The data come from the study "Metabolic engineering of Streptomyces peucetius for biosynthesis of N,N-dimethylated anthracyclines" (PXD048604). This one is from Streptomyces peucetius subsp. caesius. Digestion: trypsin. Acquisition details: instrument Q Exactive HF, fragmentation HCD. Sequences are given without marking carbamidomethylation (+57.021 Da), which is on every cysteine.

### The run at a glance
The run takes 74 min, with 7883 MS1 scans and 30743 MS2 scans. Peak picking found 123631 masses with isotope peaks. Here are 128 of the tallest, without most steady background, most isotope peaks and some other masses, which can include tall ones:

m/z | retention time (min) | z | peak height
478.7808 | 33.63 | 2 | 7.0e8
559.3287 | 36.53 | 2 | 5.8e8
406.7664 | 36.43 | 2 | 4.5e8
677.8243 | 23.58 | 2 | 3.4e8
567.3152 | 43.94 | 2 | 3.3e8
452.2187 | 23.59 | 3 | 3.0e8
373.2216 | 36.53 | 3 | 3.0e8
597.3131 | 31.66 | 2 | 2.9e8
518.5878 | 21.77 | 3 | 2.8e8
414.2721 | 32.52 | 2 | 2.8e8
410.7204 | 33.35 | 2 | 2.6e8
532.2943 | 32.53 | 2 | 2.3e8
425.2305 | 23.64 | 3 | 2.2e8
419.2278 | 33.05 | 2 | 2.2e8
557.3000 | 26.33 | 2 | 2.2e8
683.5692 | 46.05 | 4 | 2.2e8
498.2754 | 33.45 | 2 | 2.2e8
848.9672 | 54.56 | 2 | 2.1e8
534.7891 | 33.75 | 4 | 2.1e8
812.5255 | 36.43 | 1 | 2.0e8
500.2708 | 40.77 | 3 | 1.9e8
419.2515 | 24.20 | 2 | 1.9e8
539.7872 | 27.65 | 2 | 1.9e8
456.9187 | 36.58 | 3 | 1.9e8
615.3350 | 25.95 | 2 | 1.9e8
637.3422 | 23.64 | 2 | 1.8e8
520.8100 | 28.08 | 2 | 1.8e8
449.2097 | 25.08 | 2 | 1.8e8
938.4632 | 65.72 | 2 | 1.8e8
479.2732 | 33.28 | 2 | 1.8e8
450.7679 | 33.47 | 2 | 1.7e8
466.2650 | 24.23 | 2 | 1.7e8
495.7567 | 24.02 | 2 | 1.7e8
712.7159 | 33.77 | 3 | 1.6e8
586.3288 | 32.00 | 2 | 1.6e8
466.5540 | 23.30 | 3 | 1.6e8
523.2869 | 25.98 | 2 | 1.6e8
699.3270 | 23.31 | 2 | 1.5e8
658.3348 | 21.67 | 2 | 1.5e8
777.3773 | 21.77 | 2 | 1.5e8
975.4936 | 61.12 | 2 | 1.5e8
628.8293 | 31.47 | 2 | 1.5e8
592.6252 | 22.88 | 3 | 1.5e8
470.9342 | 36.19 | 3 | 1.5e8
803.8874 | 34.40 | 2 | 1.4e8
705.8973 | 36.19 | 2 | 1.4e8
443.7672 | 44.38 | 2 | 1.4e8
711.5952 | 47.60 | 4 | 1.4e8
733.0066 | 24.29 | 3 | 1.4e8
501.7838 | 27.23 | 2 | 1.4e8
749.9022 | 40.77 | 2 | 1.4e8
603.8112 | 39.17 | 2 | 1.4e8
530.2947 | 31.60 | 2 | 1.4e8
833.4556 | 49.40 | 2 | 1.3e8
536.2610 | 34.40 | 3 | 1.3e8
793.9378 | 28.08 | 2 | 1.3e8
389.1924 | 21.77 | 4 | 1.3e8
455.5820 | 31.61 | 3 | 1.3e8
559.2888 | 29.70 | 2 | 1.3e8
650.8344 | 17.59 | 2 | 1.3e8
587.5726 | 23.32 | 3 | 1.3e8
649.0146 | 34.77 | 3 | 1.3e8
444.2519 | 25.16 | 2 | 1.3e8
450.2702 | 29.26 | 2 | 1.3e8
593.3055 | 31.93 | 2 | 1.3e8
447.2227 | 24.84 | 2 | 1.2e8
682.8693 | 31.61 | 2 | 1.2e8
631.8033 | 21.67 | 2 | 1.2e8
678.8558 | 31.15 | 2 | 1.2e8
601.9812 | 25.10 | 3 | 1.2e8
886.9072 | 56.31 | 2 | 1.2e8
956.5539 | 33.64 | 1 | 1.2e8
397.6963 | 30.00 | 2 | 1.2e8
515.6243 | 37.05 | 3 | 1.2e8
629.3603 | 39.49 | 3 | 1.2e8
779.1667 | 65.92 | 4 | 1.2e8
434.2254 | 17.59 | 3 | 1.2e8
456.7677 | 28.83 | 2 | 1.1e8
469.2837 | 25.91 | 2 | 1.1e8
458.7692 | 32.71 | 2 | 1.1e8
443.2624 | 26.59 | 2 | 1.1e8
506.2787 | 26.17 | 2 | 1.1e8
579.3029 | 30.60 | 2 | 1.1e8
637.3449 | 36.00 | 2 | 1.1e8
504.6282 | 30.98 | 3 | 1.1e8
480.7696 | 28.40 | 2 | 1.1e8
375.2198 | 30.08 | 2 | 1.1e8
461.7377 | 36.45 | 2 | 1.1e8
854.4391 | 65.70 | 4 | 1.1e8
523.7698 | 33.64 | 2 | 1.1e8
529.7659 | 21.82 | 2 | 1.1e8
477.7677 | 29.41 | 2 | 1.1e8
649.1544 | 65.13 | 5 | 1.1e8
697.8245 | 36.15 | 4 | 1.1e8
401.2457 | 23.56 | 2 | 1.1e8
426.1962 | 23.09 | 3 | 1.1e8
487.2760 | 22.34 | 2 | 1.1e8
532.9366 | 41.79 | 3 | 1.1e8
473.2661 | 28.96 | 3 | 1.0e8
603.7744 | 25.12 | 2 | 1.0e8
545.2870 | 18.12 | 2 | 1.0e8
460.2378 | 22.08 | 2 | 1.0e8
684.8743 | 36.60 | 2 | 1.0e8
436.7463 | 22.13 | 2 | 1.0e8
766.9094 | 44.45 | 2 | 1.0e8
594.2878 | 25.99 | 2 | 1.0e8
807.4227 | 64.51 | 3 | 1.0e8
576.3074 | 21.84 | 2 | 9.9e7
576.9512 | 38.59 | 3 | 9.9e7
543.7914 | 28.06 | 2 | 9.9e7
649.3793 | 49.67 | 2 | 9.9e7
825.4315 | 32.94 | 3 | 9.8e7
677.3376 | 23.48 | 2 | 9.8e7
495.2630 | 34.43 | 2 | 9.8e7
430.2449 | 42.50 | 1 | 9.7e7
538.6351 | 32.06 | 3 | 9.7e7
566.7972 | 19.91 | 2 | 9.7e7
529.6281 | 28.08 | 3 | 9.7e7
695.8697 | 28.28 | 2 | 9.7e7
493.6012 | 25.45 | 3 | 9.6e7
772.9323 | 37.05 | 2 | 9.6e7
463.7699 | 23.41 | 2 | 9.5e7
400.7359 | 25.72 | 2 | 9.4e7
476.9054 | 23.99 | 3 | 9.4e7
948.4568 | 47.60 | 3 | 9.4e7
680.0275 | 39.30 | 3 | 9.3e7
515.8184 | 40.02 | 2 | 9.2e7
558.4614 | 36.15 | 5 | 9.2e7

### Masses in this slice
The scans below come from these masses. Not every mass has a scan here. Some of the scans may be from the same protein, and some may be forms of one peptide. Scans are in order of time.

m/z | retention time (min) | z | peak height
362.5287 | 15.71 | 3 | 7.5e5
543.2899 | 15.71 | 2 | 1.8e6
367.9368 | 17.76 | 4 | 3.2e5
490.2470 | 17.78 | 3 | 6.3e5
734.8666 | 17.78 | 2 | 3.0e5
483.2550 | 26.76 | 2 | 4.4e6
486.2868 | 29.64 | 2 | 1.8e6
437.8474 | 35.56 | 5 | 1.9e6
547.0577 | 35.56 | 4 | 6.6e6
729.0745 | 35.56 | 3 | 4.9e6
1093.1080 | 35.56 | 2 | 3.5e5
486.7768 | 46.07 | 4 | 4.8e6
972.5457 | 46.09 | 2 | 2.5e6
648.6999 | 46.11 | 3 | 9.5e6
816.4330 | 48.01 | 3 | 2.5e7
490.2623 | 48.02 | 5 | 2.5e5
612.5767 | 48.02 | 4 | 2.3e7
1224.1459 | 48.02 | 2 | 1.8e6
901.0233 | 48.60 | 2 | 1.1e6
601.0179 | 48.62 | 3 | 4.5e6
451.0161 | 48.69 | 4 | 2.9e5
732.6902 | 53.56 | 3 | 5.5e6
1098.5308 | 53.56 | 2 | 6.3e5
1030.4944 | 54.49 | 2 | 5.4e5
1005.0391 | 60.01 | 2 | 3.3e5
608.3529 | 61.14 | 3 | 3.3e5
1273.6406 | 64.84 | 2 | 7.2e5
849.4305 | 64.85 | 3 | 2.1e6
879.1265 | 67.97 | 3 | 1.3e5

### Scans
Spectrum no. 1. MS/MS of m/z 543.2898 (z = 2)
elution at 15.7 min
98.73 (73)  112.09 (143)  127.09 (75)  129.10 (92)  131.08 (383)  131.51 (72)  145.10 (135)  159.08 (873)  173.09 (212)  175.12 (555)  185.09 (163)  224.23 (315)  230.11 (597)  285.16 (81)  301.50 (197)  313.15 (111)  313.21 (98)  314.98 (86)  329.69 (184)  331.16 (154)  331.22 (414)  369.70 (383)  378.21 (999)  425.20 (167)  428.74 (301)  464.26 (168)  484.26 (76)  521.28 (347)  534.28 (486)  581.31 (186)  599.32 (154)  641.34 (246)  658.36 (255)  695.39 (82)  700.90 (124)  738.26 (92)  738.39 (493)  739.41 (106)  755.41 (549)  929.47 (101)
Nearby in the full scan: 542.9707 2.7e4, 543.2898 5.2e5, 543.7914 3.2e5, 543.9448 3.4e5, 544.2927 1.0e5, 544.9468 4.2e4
Candidate: SAATPPTERR [very high]
Assignments: 175.12 y1, 331.22 y2, 658.36 y5, 329.69 y5^2, 755.41 y6, 378.21 y6^2, 428.74 y7^2, 464.26 y8^2, 159.08 b2, 230.11 b3, 331.16 b4, 313.21 y2-18, 641.34 y5-17, 738.39 y6-17, 369.70 y6-17^2, 313.15 b4-18, 131.08 a2, 534.28 parent-18^2, 145.10 int(AT-28), 173.09 int(AT), 425.20 int(PPTE), 581.31 int(PPTER), 112.09 immonium R-17

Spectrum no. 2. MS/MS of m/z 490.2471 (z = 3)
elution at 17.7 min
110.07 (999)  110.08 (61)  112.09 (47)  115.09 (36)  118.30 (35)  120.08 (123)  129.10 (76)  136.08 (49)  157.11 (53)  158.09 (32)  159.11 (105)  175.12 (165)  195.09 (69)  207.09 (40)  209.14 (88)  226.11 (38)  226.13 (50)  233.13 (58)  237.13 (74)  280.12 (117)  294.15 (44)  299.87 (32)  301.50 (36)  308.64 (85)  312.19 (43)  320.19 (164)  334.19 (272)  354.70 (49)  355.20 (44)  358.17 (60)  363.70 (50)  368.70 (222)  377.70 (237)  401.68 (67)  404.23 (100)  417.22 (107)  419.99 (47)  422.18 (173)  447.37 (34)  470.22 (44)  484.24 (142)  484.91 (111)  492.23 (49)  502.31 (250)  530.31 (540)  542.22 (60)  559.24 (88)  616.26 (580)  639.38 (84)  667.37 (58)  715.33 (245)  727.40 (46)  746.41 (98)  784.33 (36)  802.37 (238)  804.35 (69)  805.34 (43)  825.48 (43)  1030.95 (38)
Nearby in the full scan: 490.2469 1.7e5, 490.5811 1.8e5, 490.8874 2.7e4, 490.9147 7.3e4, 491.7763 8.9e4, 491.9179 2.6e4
Candidate: RPYLHSVGHCSR [very high]
Assignments: 175.12 y1, 422.18 y3, 559.24 y4, 280.12 y4^2, 616.26 y5, 308.64 y5^2, 715.33 y6, 358.17 y6^2, 802.37 y7, 401.68 y7^2, 470.22 y8^2, 417.22 b3, 530.31 b4, 667.37 b5, 334.19 b5^2, 377.70 b6^2, 157.11 y1-18, 158.09 y1-17, 542.22 y4-17, 237.13 b2-17, 368.70 b6-18^2, 502.31 a4, 639.38 a5, 484.24 parent-18^3, 195.09 int(GH), 110.07 immonium H, 112.09 immonium R-17, 136.08 immonium Y

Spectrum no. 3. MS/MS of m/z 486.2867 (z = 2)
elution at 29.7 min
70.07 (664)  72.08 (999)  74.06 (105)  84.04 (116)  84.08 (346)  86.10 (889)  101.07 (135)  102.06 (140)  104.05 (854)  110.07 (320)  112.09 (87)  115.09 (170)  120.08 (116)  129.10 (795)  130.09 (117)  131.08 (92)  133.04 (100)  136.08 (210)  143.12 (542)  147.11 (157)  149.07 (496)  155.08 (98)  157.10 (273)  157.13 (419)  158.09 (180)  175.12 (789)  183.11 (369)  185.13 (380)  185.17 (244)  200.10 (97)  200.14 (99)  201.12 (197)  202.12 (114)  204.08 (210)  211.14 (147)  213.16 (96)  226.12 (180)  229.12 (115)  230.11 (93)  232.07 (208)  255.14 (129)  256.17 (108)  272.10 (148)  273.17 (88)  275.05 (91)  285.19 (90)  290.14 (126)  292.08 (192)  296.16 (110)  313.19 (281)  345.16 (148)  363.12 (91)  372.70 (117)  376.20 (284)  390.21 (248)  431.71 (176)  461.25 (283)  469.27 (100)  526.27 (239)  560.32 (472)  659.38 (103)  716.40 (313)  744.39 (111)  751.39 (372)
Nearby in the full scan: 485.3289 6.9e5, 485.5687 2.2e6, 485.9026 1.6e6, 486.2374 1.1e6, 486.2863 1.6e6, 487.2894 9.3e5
Candidate: GVVGVVAGSAR [very high]
Protein: Bifunctional NAD(P)H-hydrate repair enzyme (nnrD, A0ABY6ICC4)
Assignments: 175.12 y1, 390.21 y4, 461.25 y5, 560.32 y6, 659.38 y7, 716.40 y8, 157.10 b2, 256.17 b3, 313.19 b4, 158.09 y1-17, 129.10 a2, 285.19 a4, 72.08 immonium V, 112.09 immonium R-17

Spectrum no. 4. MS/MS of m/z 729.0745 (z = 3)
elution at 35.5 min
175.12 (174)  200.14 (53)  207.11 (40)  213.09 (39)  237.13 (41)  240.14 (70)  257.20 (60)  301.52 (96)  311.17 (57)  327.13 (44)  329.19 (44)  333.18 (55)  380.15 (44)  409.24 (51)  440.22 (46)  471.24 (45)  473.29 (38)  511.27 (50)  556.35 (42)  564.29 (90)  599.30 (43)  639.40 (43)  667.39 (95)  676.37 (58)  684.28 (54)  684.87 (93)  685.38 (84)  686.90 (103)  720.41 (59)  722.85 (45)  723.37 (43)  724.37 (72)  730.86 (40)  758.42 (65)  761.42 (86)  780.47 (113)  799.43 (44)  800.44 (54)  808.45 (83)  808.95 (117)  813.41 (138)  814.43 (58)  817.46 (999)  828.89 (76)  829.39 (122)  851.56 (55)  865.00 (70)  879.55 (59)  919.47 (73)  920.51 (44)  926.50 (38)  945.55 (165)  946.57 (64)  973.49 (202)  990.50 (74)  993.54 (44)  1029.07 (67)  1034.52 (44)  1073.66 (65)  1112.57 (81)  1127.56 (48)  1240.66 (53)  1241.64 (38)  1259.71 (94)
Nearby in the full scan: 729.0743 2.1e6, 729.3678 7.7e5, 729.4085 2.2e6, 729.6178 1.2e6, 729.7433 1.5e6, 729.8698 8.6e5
Candidate: KAEQLGADLGEKKPTVTMLR [very high]
Assignments: 175.12 y1, 720.41 y6, 817.46 y7, 409.24 y7^2, 945.55 y8, 473.29 y8^2, 1073.66 y9, 1259.71 y11, 686.90 y12^2, 808.45 y15^2, 865.00 y16^2, 993.54 y18^2, 1029.07 y19^2, 200.14 b2, 329.19 b3, 813.41 b8, 926.50 b9, 1112.57 b11, 1240.66 b12, 684.87 b13^2, 800.44 y7-17, 799.43 y15-18^2, 920.51 y17-17^2, 311.17 b3-18, 440.22 b4-17, 676.37 b13-17^2, 257.20 int(KK), 808.95 y15^2 iso1

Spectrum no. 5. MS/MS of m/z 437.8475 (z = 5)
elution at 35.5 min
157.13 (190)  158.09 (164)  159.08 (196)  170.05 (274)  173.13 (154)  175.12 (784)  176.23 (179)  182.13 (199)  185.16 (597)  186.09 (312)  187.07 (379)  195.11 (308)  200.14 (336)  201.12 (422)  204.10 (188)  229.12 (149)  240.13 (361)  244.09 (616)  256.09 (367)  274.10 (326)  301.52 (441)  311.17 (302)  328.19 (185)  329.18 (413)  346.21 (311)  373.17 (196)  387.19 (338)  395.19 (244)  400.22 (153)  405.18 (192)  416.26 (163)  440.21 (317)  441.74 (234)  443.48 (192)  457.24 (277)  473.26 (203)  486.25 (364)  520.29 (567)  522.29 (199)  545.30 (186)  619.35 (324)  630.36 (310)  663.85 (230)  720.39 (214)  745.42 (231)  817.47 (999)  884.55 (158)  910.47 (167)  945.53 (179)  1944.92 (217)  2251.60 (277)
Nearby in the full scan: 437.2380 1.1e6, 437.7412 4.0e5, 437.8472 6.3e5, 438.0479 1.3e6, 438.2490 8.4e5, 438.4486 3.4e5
The same neutral mass as scan 4, at another charge and at about the same time. Recurring here: scan 4's b2, b3, y1 and y7.
Candidate: KAEQLGADLGEKKPTVTMLR [high]
Assignments: 175.12 y1, 520.29 y4, 619.35 y5, 817.47 y7, 630.36 y11^2, 200.14 b2, 329.18 b3, 457.24 b4, 158.09 y1-17, 182.13 b2-18, 311.17 b3-18, 440.21 b4-17, 244.09 int(GAD)

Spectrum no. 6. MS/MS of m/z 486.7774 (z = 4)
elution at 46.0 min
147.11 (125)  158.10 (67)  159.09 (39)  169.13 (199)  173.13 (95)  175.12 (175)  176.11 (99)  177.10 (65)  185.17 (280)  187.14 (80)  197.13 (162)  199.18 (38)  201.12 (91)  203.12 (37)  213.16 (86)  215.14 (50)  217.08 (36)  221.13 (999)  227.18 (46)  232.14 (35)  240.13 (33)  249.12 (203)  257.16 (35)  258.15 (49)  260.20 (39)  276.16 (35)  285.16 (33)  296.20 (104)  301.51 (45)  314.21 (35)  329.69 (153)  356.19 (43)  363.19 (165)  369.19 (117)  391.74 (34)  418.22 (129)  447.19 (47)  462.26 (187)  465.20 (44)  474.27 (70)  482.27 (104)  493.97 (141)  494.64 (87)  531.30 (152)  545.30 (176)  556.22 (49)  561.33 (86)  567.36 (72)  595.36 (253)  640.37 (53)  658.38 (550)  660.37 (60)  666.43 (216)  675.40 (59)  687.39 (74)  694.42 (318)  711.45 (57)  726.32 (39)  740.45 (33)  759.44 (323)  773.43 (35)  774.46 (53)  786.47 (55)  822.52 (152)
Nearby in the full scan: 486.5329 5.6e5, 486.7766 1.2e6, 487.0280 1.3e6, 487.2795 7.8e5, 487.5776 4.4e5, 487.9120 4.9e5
Candidate: TFTDPRDILVKPVVSEK [very high]
Assignments: 147.11 y1, 276.16 y2, 363.19 y3, 462.26 y4, 561.33 y5, 658.38 y6, 329.69 y6^2, 786.47 y7, 740.45 y13^2, 493.97 y13^3, 249.12 b2, 465.20 b4, 258.15 y2-18, 640.37 y6-18, 447.19 b4-18, 221.13 a2, 482.27 parent-18^4, 296.20 int(PVV), 369.19 int(DPR), 595.36 int(PRDIL), 694.42 int(PRDILV)

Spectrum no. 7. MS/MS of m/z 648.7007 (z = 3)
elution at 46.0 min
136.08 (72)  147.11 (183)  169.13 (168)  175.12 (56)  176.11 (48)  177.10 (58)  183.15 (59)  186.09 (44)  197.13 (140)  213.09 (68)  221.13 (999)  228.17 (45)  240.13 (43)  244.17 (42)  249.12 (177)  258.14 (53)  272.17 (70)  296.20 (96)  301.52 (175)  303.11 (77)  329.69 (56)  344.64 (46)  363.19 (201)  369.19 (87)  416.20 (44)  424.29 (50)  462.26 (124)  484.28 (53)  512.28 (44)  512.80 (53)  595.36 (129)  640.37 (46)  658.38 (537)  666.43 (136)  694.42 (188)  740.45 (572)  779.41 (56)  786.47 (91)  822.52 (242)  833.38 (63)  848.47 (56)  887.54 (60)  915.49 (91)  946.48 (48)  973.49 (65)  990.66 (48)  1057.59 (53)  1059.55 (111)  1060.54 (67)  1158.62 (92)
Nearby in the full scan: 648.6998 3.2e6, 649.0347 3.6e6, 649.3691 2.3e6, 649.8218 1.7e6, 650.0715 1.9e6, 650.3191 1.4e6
The same neutral mass as scan 6, in a different charge state and at about the same time. The peaks in common include scan 6's b2, y1, y3, y4, y6, y6^2, y7 and y13^2.
Candidate: TFTDPRDILVKPVVSEK [very high]
Assignments: 147.11 y1, 363.19 y3, 462.26 y4, 658.38 y6, 329.69 y6^2, 786.47 y7, 740.45 y13^2, 249.12 b2, 833.38 b7, 946.48 b8, 1059.55 b9, 1158.62 b10, 258.14 y2-18, 640.37 y6-18, 221.13 a2, 169.13 int(PV-28), 197.13 int(PV), 213.09 int(DP), 296.20 int(PVV), 369.19 int(DPR), 424.29 int(VKPV), 595.36 int(PRDIL), 694.42 int(PRDILV)

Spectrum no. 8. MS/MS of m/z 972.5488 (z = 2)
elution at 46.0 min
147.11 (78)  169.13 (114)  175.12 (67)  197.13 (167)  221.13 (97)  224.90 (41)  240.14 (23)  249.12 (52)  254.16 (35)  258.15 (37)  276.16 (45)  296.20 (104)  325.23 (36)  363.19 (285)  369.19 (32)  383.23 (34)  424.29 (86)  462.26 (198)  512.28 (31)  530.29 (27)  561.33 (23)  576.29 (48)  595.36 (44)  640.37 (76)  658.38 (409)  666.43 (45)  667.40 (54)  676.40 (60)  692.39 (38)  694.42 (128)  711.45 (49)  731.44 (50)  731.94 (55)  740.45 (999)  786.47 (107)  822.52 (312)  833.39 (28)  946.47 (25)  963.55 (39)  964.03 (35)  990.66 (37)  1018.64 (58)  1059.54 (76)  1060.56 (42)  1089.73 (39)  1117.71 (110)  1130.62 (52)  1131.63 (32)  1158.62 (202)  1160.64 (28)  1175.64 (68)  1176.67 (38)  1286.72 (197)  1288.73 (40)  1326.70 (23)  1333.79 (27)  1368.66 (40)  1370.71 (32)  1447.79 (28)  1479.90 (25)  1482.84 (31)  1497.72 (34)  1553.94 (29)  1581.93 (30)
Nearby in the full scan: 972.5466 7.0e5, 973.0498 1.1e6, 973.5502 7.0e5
Same neutral mass as scan 6, at another charge and at about the same time. The peaks in common include that scan's y1, y2, y3, y4, y5, y6, y7 and y13^2.
Candidate: TFTDPRDILVKPVVSEK [very high]
Assignments: 147.11 y1, 276.16 y2, 363.19 y3, 462.26 y4, 561.33 y5, 658.38 y6, 786.47 y7, 1479.90 y13, 740.45 y13^2, 249.12 b2, 833.39 b7, 946.47 b8, 1059.54 b9, 530.29 b9^2, 1158.62 b10, 1286.72 b11, 692.39 b12^2, 1482.84 b13, 1581.93 b14, 258.15 y2-18, 640.37 y6-18, 731.44 y13-18^2, 731.94 y13-17^2, 221.13 a2, 1130.62 a10, 963.55 parent-18^2, 964.03 parent-17^2, 169.13 int(PV-28), 197.13 int(PV), 254.16 int(PR), 296.20 int(PVV), 369.19 int(DPR), 383.23 int(PVVS), 424.29 int(VKPV), 595.36 int(PRDIL), 694.42 int(PRDILV)

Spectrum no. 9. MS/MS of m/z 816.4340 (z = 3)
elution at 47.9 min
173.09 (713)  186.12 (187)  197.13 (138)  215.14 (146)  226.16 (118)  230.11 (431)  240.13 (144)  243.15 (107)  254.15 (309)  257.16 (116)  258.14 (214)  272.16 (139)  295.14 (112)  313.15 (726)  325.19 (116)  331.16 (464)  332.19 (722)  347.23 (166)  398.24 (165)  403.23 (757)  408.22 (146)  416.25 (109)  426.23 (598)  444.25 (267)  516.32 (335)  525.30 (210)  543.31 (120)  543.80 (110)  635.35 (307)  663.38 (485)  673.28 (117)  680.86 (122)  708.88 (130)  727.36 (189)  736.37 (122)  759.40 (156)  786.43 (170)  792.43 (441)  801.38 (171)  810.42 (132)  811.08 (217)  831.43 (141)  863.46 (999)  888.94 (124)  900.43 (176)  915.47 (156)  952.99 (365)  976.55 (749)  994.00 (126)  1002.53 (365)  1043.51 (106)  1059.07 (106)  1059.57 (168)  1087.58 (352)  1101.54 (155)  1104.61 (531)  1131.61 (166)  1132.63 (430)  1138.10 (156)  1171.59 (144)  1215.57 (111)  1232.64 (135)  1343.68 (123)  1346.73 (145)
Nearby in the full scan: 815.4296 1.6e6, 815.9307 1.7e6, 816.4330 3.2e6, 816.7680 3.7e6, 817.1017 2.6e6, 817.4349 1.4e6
Candidate: TAGTIVKDEGEGGKQLAEFLAGQK [very high]
Assignments: 332.19 y3, 403.23 y4, 516.32 y5, 663.38 y6, 792.43 y7, 863.46 y8, 976.55 y9, 1104.61 y10, 1346.73 y13, 831.43 y16^2, 888.94 y17^2, 952.99 y18^2, 1002.53 y19^2, 1059.07 y20^2, 1138.10 y22^2, 173.09 b2, 230.11 b3, 331.16 b4, 444.25 b5, 543.31 b6, 786.43 b8, 915.47 b9, 1101.54 b11, 1215.57 b13, 1343.68 b14, 736.37 b15^2, 257.16 y2-18, 258.14 y2-17, 1087.58 y10-17, 543.80 y10-18^2, 994.00 y19-17^2, 313.15 b4-18, 426.23 b5-18, 525.30 b6-18, 727.36 b15-18^2, 810.42 parent-18^3, 186.12 int(GK), 197.13 int(TI-18), 215.14 int(TI), 243.15 int(GGK), 254.15 int(GTI-18), 272.16 int(GTI), 1059.57 y20^2 iso1

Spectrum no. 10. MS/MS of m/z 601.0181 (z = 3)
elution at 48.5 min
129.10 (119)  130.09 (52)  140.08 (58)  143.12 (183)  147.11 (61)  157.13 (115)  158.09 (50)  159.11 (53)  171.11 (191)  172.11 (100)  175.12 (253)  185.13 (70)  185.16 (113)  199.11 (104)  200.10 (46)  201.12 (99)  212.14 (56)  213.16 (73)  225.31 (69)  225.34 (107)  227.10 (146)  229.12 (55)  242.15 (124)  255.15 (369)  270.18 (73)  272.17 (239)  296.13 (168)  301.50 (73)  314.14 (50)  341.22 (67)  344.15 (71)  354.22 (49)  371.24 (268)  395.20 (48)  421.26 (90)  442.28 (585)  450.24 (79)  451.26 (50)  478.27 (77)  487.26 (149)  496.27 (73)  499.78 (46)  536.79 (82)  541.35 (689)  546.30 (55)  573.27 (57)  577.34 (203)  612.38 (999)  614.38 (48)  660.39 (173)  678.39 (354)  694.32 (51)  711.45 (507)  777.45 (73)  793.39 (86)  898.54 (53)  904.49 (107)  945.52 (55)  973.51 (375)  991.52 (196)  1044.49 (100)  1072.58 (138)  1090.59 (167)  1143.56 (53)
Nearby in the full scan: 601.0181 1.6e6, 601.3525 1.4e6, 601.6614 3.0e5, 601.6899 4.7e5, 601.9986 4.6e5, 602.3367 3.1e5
Candidate: LVAHGVTPESVVAVAVPR [very high]
Assignments: 175.12 y1, 272.17 y2, 371.24 y3, 442.28 y4, 541.35 y5, 612.38 y6, 711.45 y7, 213.16 b2, 421.26 b4, 478.27 b5, 577.34 b6, 678.39 b7, 904.49 b9, 991.52 b10, 496.27 b10^2, 1090.59 b11, 158.09 y1-17, 255.15 y2-17, 354.22 y3-17, 660.39 b7-18, 973.51 b10-18, 487.26 b10-18^2, 1072.58 b11-18, 536.79 b11-18^2, 185.16 a2, 143.12 int(VA-28), 171.11 int(VA), 199.11 int(TP), 201.12 int(VT), 227.10 int(PE), 242.15 int(AVA), 270.18 int(VVA), 296.13 int(PES-18), 314.14 int(PES), 341.22 int(VAVA)

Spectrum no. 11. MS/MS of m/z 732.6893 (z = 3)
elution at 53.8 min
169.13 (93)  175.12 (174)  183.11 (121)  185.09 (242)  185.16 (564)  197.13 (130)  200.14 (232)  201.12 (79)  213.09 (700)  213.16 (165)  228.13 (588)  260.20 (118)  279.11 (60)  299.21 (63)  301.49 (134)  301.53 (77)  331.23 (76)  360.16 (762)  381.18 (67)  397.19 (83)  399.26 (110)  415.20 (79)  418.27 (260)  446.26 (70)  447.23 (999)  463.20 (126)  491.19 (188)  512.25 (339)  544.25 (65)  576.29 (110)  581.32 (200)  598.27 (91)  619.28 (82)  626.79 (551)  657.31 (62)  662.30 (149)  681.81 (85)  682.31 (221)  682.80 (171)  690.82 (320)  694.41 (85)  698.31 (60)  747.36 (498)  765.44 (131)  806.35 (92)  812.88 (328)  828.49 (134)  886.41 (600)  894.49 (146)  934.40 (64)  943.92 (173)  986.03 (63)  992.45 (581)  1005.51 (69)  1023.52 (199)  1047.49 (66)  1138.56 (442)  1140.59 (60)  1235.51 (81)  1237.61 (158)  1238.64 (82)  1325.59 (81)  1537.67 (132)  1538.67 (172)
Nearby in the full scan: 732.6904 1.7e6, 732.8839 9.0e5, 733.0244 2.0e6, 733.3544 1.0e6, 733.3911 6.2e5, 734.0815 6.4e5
Candidate: VIPDFMLQGGDFTRGN[Deamidated]GTGGR [very high]
Assignments: 175.12 y1, 447.23 y5, 619.28 y7, 512.25 y10^2, 598.27 y12^2, 626.79 y13^2, 690.82 y14^2, 747.36 y15^2, 812.88 y16^2, 886.41 y17^2, 943.92 y18^2, 992.45 y19^2, 213.16 b2, 544.25 y6-18, 681.81 y14-18^2, 185.16 a2, 185.09 int(PD-28), 213.09 int(PD), 279.11 int(FM), 360.16 int(PDF), 491.19 int(PDFM)

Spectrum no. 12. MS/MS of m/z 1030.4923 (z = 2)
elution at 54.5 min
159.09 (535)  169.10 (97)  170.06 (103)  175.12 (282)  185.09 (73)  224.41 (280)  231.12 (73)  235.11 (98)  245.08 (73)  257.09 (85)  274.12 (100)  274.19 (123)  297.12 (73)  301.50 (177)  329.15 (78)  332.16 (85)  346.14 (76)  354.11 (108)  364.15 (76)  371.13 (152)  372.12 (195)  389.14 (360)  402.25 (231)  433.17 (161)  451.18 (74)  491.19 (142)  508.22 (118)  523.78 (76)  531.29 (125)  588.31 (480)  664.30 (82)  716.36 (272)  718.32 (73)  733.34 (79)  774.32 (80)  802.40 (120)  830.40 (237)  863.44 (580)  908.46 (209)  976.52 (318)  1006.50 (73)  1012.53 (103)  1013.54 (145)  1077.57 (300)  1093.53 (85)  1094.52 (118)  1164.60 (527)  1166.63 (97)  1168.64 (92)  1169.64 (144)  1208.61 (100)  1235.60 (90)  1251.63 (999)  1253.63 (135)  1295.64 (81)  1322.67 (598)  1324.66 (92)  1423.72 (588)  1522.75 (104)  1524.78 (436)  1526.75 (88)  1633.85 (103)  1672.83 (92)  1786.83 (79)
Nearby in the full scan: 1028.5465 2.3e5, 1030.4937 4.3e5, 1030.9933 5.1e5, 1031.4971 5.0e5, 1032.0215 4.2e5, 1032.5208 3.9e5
Candidate: WSDFTTASSTLFQGEQVR [very high]
Assignments: 175.12 y1, 274.19 y2, 402.25 y3, 531.29 y4, 588.31 y5, 716.36 y6, 863.44 y7, 976.52 y8, 1077.57 y9, 1164.60 y10, 1251.63 y11, 1322.67 y12, 1423.72 y13, 1524.78 y14, 1786.83 y16, 274.12 b2, 389.14 b3, 371.13 b3-18, 346.14 int(DFT-18), 364.15 int(DFT), 451.18 int(SDFT), 159.09 immonium W

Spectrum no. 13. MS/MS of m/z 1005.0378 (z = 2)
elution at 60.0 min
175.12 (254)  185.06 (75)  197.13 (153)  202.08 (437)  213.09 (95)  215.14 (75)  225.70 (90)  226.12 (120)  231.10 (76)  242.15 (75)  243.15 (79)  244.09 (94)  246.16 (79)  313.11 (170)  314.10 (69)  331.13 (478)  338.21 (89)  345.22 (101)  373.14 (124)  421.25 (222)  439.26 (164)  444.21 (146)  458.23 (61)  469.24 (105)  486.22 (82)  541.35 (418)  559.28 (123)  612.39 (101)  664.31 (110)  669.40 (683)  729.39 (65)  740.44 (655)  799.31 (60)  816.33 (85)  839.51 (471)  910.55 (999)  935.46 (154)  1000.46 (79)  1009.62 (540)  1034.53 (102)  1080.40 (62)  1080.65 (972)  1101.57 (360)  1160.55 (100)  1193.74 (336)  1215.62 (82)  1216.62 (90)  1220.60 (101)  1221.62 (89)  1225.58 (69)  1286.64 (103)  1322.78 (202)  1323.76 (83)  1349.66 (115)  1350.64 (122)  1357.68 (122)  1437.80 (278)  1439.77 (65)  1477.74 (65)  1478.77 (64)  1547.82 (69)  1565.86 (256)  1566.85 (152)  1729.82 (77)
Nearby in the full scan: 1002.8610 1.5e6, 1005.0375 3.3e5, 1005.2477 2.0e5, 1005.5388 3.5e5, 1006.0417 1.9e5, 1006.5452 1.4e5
Candidate: NSEIQDEIAVAVAGAPVVAR [very high]
Assignments: 175.12 y1, 246.16 y2, 345.22 y3, 541.35 y5, 612.39 y6, 669.40 y7, 740.44 y8, 839.51 y9, 910.55 y10, 1009.62 y11, 1080.65 y12, 1193.74 y13, 1322.78 y14, 1437.80 y15, 1565.86 y16, 202.08 b2, 331.13 b3, 444.21 b4, 816.33 b7, 1000.46 b9, 185.06 b2-17, 313.11 b3-18, 314.10 b3-17, 799.31 b7-17, 197.13 int(PV), 226.12 int(GAP), 242.15 int(IQ), 244.09 int(QD), 373.14 int(QDE), 458.23 int(SEIQ), 486.22 int(EIQD)

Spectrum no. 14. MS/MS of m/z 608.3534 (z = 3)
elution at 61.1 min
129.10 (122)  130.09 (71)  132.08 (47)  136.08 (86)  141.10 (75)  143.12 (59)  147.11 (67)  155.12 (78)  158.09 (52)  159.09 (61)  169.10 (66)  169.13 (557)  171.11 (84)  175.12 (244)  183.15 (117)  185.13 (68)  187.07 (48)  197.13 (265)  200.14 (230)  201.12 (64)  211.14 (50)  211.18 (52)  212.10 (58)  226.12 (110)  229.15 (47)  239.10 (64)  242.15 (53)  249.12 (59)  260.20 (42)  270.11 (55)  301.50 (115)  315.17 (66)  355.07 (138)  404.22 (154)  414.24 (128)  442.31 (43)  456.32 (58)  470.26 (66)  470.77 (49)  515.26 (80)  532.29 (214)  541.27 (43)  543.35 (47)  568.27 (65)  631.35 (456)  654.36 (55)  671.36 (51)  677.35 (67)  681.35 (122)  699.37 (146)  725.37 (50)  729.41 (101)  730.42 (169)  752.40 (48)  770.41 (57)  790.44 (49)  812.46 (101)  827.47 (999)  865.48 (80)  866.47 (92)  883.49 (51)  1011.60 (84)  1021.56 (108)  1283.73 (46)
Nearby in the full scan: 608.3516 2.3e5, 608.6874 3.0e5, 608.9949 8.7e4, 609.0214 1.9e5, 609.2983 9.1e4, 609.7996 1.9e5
Candidate: LGEGTGALLALPVVQSAAR [very high]
Assignments: 175.12 y1, 404.22 y4, 532.29 y5, 631.35 y6, 730.42 y7, 827.47 y8, 414.24 y8^2, 1011.60 y10, 171.11 b2, 699.37 b8, 812.46 b9, 883.49 b10, 158.09 y1-17, 515.26 y5-17, 568.27 b7-18, 681.35 b8-18, 865.48 b10-18, 143.12 a2, 169.13 int(PV-28), 183.15 int(LP-28), 185.13 int(AL), 187.07 int(GE), 197.13 int(PV), 211.14 int(LP), 242.15 int(GAL), 315.17 int(VQS)

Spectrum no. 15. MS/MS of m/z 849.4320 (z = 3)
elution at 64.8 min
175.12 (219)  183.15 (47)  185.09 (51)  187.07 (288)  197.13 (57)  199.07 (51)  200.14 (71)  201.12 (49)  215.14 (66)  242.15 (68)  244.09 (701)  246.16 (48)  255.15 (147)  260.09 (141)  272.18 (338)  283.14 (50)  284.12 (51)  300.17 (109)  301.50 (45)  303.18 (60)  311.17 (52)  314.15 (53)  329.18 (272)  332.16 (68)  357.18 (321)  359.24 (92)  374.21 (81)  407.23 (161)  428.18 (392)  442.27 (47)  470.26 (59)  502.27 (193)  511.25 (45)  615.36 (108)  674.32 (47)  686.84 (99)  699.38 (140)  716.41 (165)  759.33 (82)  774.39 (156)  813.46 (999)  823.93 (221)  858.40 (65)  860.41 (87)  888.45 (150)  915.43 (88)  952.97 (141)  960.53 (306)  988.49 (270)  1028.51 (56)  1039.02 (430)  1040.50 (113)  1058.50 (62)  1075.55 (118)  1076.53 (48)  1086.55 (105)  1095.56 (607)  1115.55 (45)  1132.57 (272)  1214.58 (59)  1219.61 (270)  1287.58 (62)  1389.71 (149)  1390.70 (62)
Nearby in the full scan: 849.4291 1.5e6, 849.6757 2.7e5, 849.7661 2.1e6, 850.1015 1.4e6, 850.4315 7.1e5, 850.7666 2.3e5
Candidate: WLPSAGDPSFVGLSGDFPTIQAGAR [very high]
Assignments: 175.12 y1, 246.16 y2, 303.18 y3, 374.21 y4, 502.27 y5, 615.36 y6, 716.41 y7, 813.46 y8, 407.23 y8^2, 960.53 y9, 1075.55 y10, 1132.57 y11, 1219.61 y12, 1389.71 y14, 300.17 b2, 1058.50 b10, 1214.58 b12, 699.38 y7-17, 1115.55 y11-17, 686.84 y14-17^2, 272.18 a2, 185.09 int(PS), 197.13 int(TI-18), 201.12 int(LS), 215.14 int(TI), 242.15 int(IQ), 244.09 int(AGD), 260.09 int(SGD), 314.15 int(PSF-18), 332.16 int(PSF), 428.18 int(PSAGD)

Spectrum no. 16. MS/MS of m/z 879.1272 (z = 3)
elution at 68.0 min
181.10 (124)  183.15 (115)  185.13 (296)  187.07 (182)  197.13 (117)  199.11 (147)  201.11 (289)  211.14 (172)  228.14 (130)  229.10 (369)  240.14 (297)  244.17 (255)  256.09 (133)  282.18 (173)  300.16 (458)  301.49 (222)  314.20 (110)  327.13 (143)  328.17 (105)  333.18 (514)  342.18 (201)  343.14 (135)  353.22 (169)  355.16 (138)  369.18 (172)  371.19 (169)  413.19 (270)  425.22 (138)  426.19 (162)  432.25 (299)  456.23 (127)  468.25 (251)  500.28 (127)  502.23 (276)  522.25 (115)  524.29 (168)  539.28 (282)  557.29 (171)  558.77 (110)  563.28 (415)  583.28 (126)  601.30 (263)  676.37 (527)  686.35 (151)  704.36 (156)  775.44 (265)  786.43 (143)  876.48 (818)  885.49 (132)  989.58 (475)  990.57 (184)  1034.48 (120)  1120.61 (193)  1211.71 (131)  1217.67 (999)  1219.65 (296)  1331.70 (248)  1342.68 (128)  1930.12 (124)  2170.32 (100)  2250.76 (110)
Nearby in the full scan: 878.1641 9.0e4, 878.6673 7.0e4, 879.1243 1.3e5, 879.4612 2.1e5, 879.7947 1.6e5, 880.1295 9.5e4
Candidate: IADASVFPTMTAVNPMITVLMVGEK [very high]
Assignments: 333.18 y3, 432.25 y4, 563.28 y5, 676.37 y6, 775.44 y7, 876.48 y8, 989.58 y9, 1120.61 y10, 1217.67 y11, 1331.70 y12, 185.13 b2, 300.16 b3, 371.19 b4, 557.29 b6, 704.36 b7, 539.28 b6-18, 686.35 b7-18, 181.10 int(PT-18), 187.07 int(AD), 199.11 int(PT), 201.11 int(PM-28), 229.10 int(PM), 342.18 int(PMI), 343.14 int(NPM), 456.23 int(NPMI), 502.23 int(PTMTA), 601.30 int(PTMTAV)

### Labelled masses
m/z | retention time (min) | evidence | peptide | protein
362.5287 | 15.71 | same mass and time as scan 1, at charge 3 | SAATPPTERR | -
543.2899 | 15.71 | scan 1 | SAATPPTERR | -
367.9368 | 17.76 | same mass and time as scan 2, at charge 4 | RPYLHSVGHCSR | -
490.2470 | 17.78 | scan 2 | RPYLHSVGHCSR | -
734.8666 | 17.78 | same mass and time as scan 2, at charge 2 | RPYLHSVGHCSR | -
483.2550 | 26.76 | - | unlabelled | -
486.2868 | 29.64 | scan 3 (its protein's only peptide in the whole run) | GVVGVVAGSAR | nnrD (rests on one peptide)
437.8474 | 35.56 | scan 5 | KAEQLGADLGEKKPTVTMLR | -
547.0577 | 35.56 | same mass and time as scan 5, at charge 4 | KAEQLGADLGEKKPTVTMLR | -
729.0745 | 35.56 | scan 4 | KAEQLGADLGEKKPTVTMLR | -
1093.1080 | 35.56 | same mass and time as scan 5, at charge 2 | KAEQLGADLGEKKPTVTMLR | -
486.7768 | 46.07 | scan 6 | TFTDPRDILVKPVVSEK | -
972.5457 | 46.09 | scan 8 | TFTDPRDILVKPVVSEK | -
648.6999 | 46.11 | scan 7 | TFTDPRDILVKPVVSEK | -
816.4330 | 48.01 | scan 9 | TAGTIVKDEGEGGKQLAEFLAGQK | -
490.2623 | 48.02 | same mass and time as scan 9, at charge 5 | TAGTIVKDEGEGGKQLAEFLAGQK | -
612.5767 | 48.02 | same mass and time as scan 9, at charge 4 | TAGTIVKDEGEGGKQLAEFLAGQK | -
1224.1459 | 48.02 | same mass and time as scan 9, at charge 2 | TAGTIVKDEGEGGKQLAEFLAGQK | -
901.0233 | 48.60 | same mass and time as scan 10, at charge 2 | LVAHGVTPESVVAVAVPR | -
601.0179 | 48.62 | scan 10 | LVAHGVTPESVVAVAVPR | -
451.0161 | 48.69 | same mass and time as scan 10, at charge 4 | LVAHGVTPESVVAVAVPR | -
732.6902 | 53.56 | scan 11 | VIPDFMLQGGDFTRGN[Deamidated]GTGGR | -
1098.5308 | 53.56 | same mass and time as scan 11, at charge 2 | VIPDFMLQGGDFTRGN[Deamidated]GTGGR | -
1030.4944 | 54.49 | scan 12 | WSDFTTASSTLFQGEQVR | -
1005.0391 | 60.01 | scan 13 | NSEIQDEIAVAVAGAPVVAR | -
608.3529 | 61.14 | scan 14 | LGEGTGALLALPVVQSAAR | -
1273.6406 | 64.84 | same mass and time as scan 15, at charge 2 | WLPSAGDPSFVGLSGDFPTIQAGAR | -
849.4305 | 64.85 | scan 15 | WLPSAGDPSFVGLSGDFPTIQAGAR | -
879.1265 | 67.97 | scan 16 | IADASVFPTMTAVNPMITVLMVGEK | -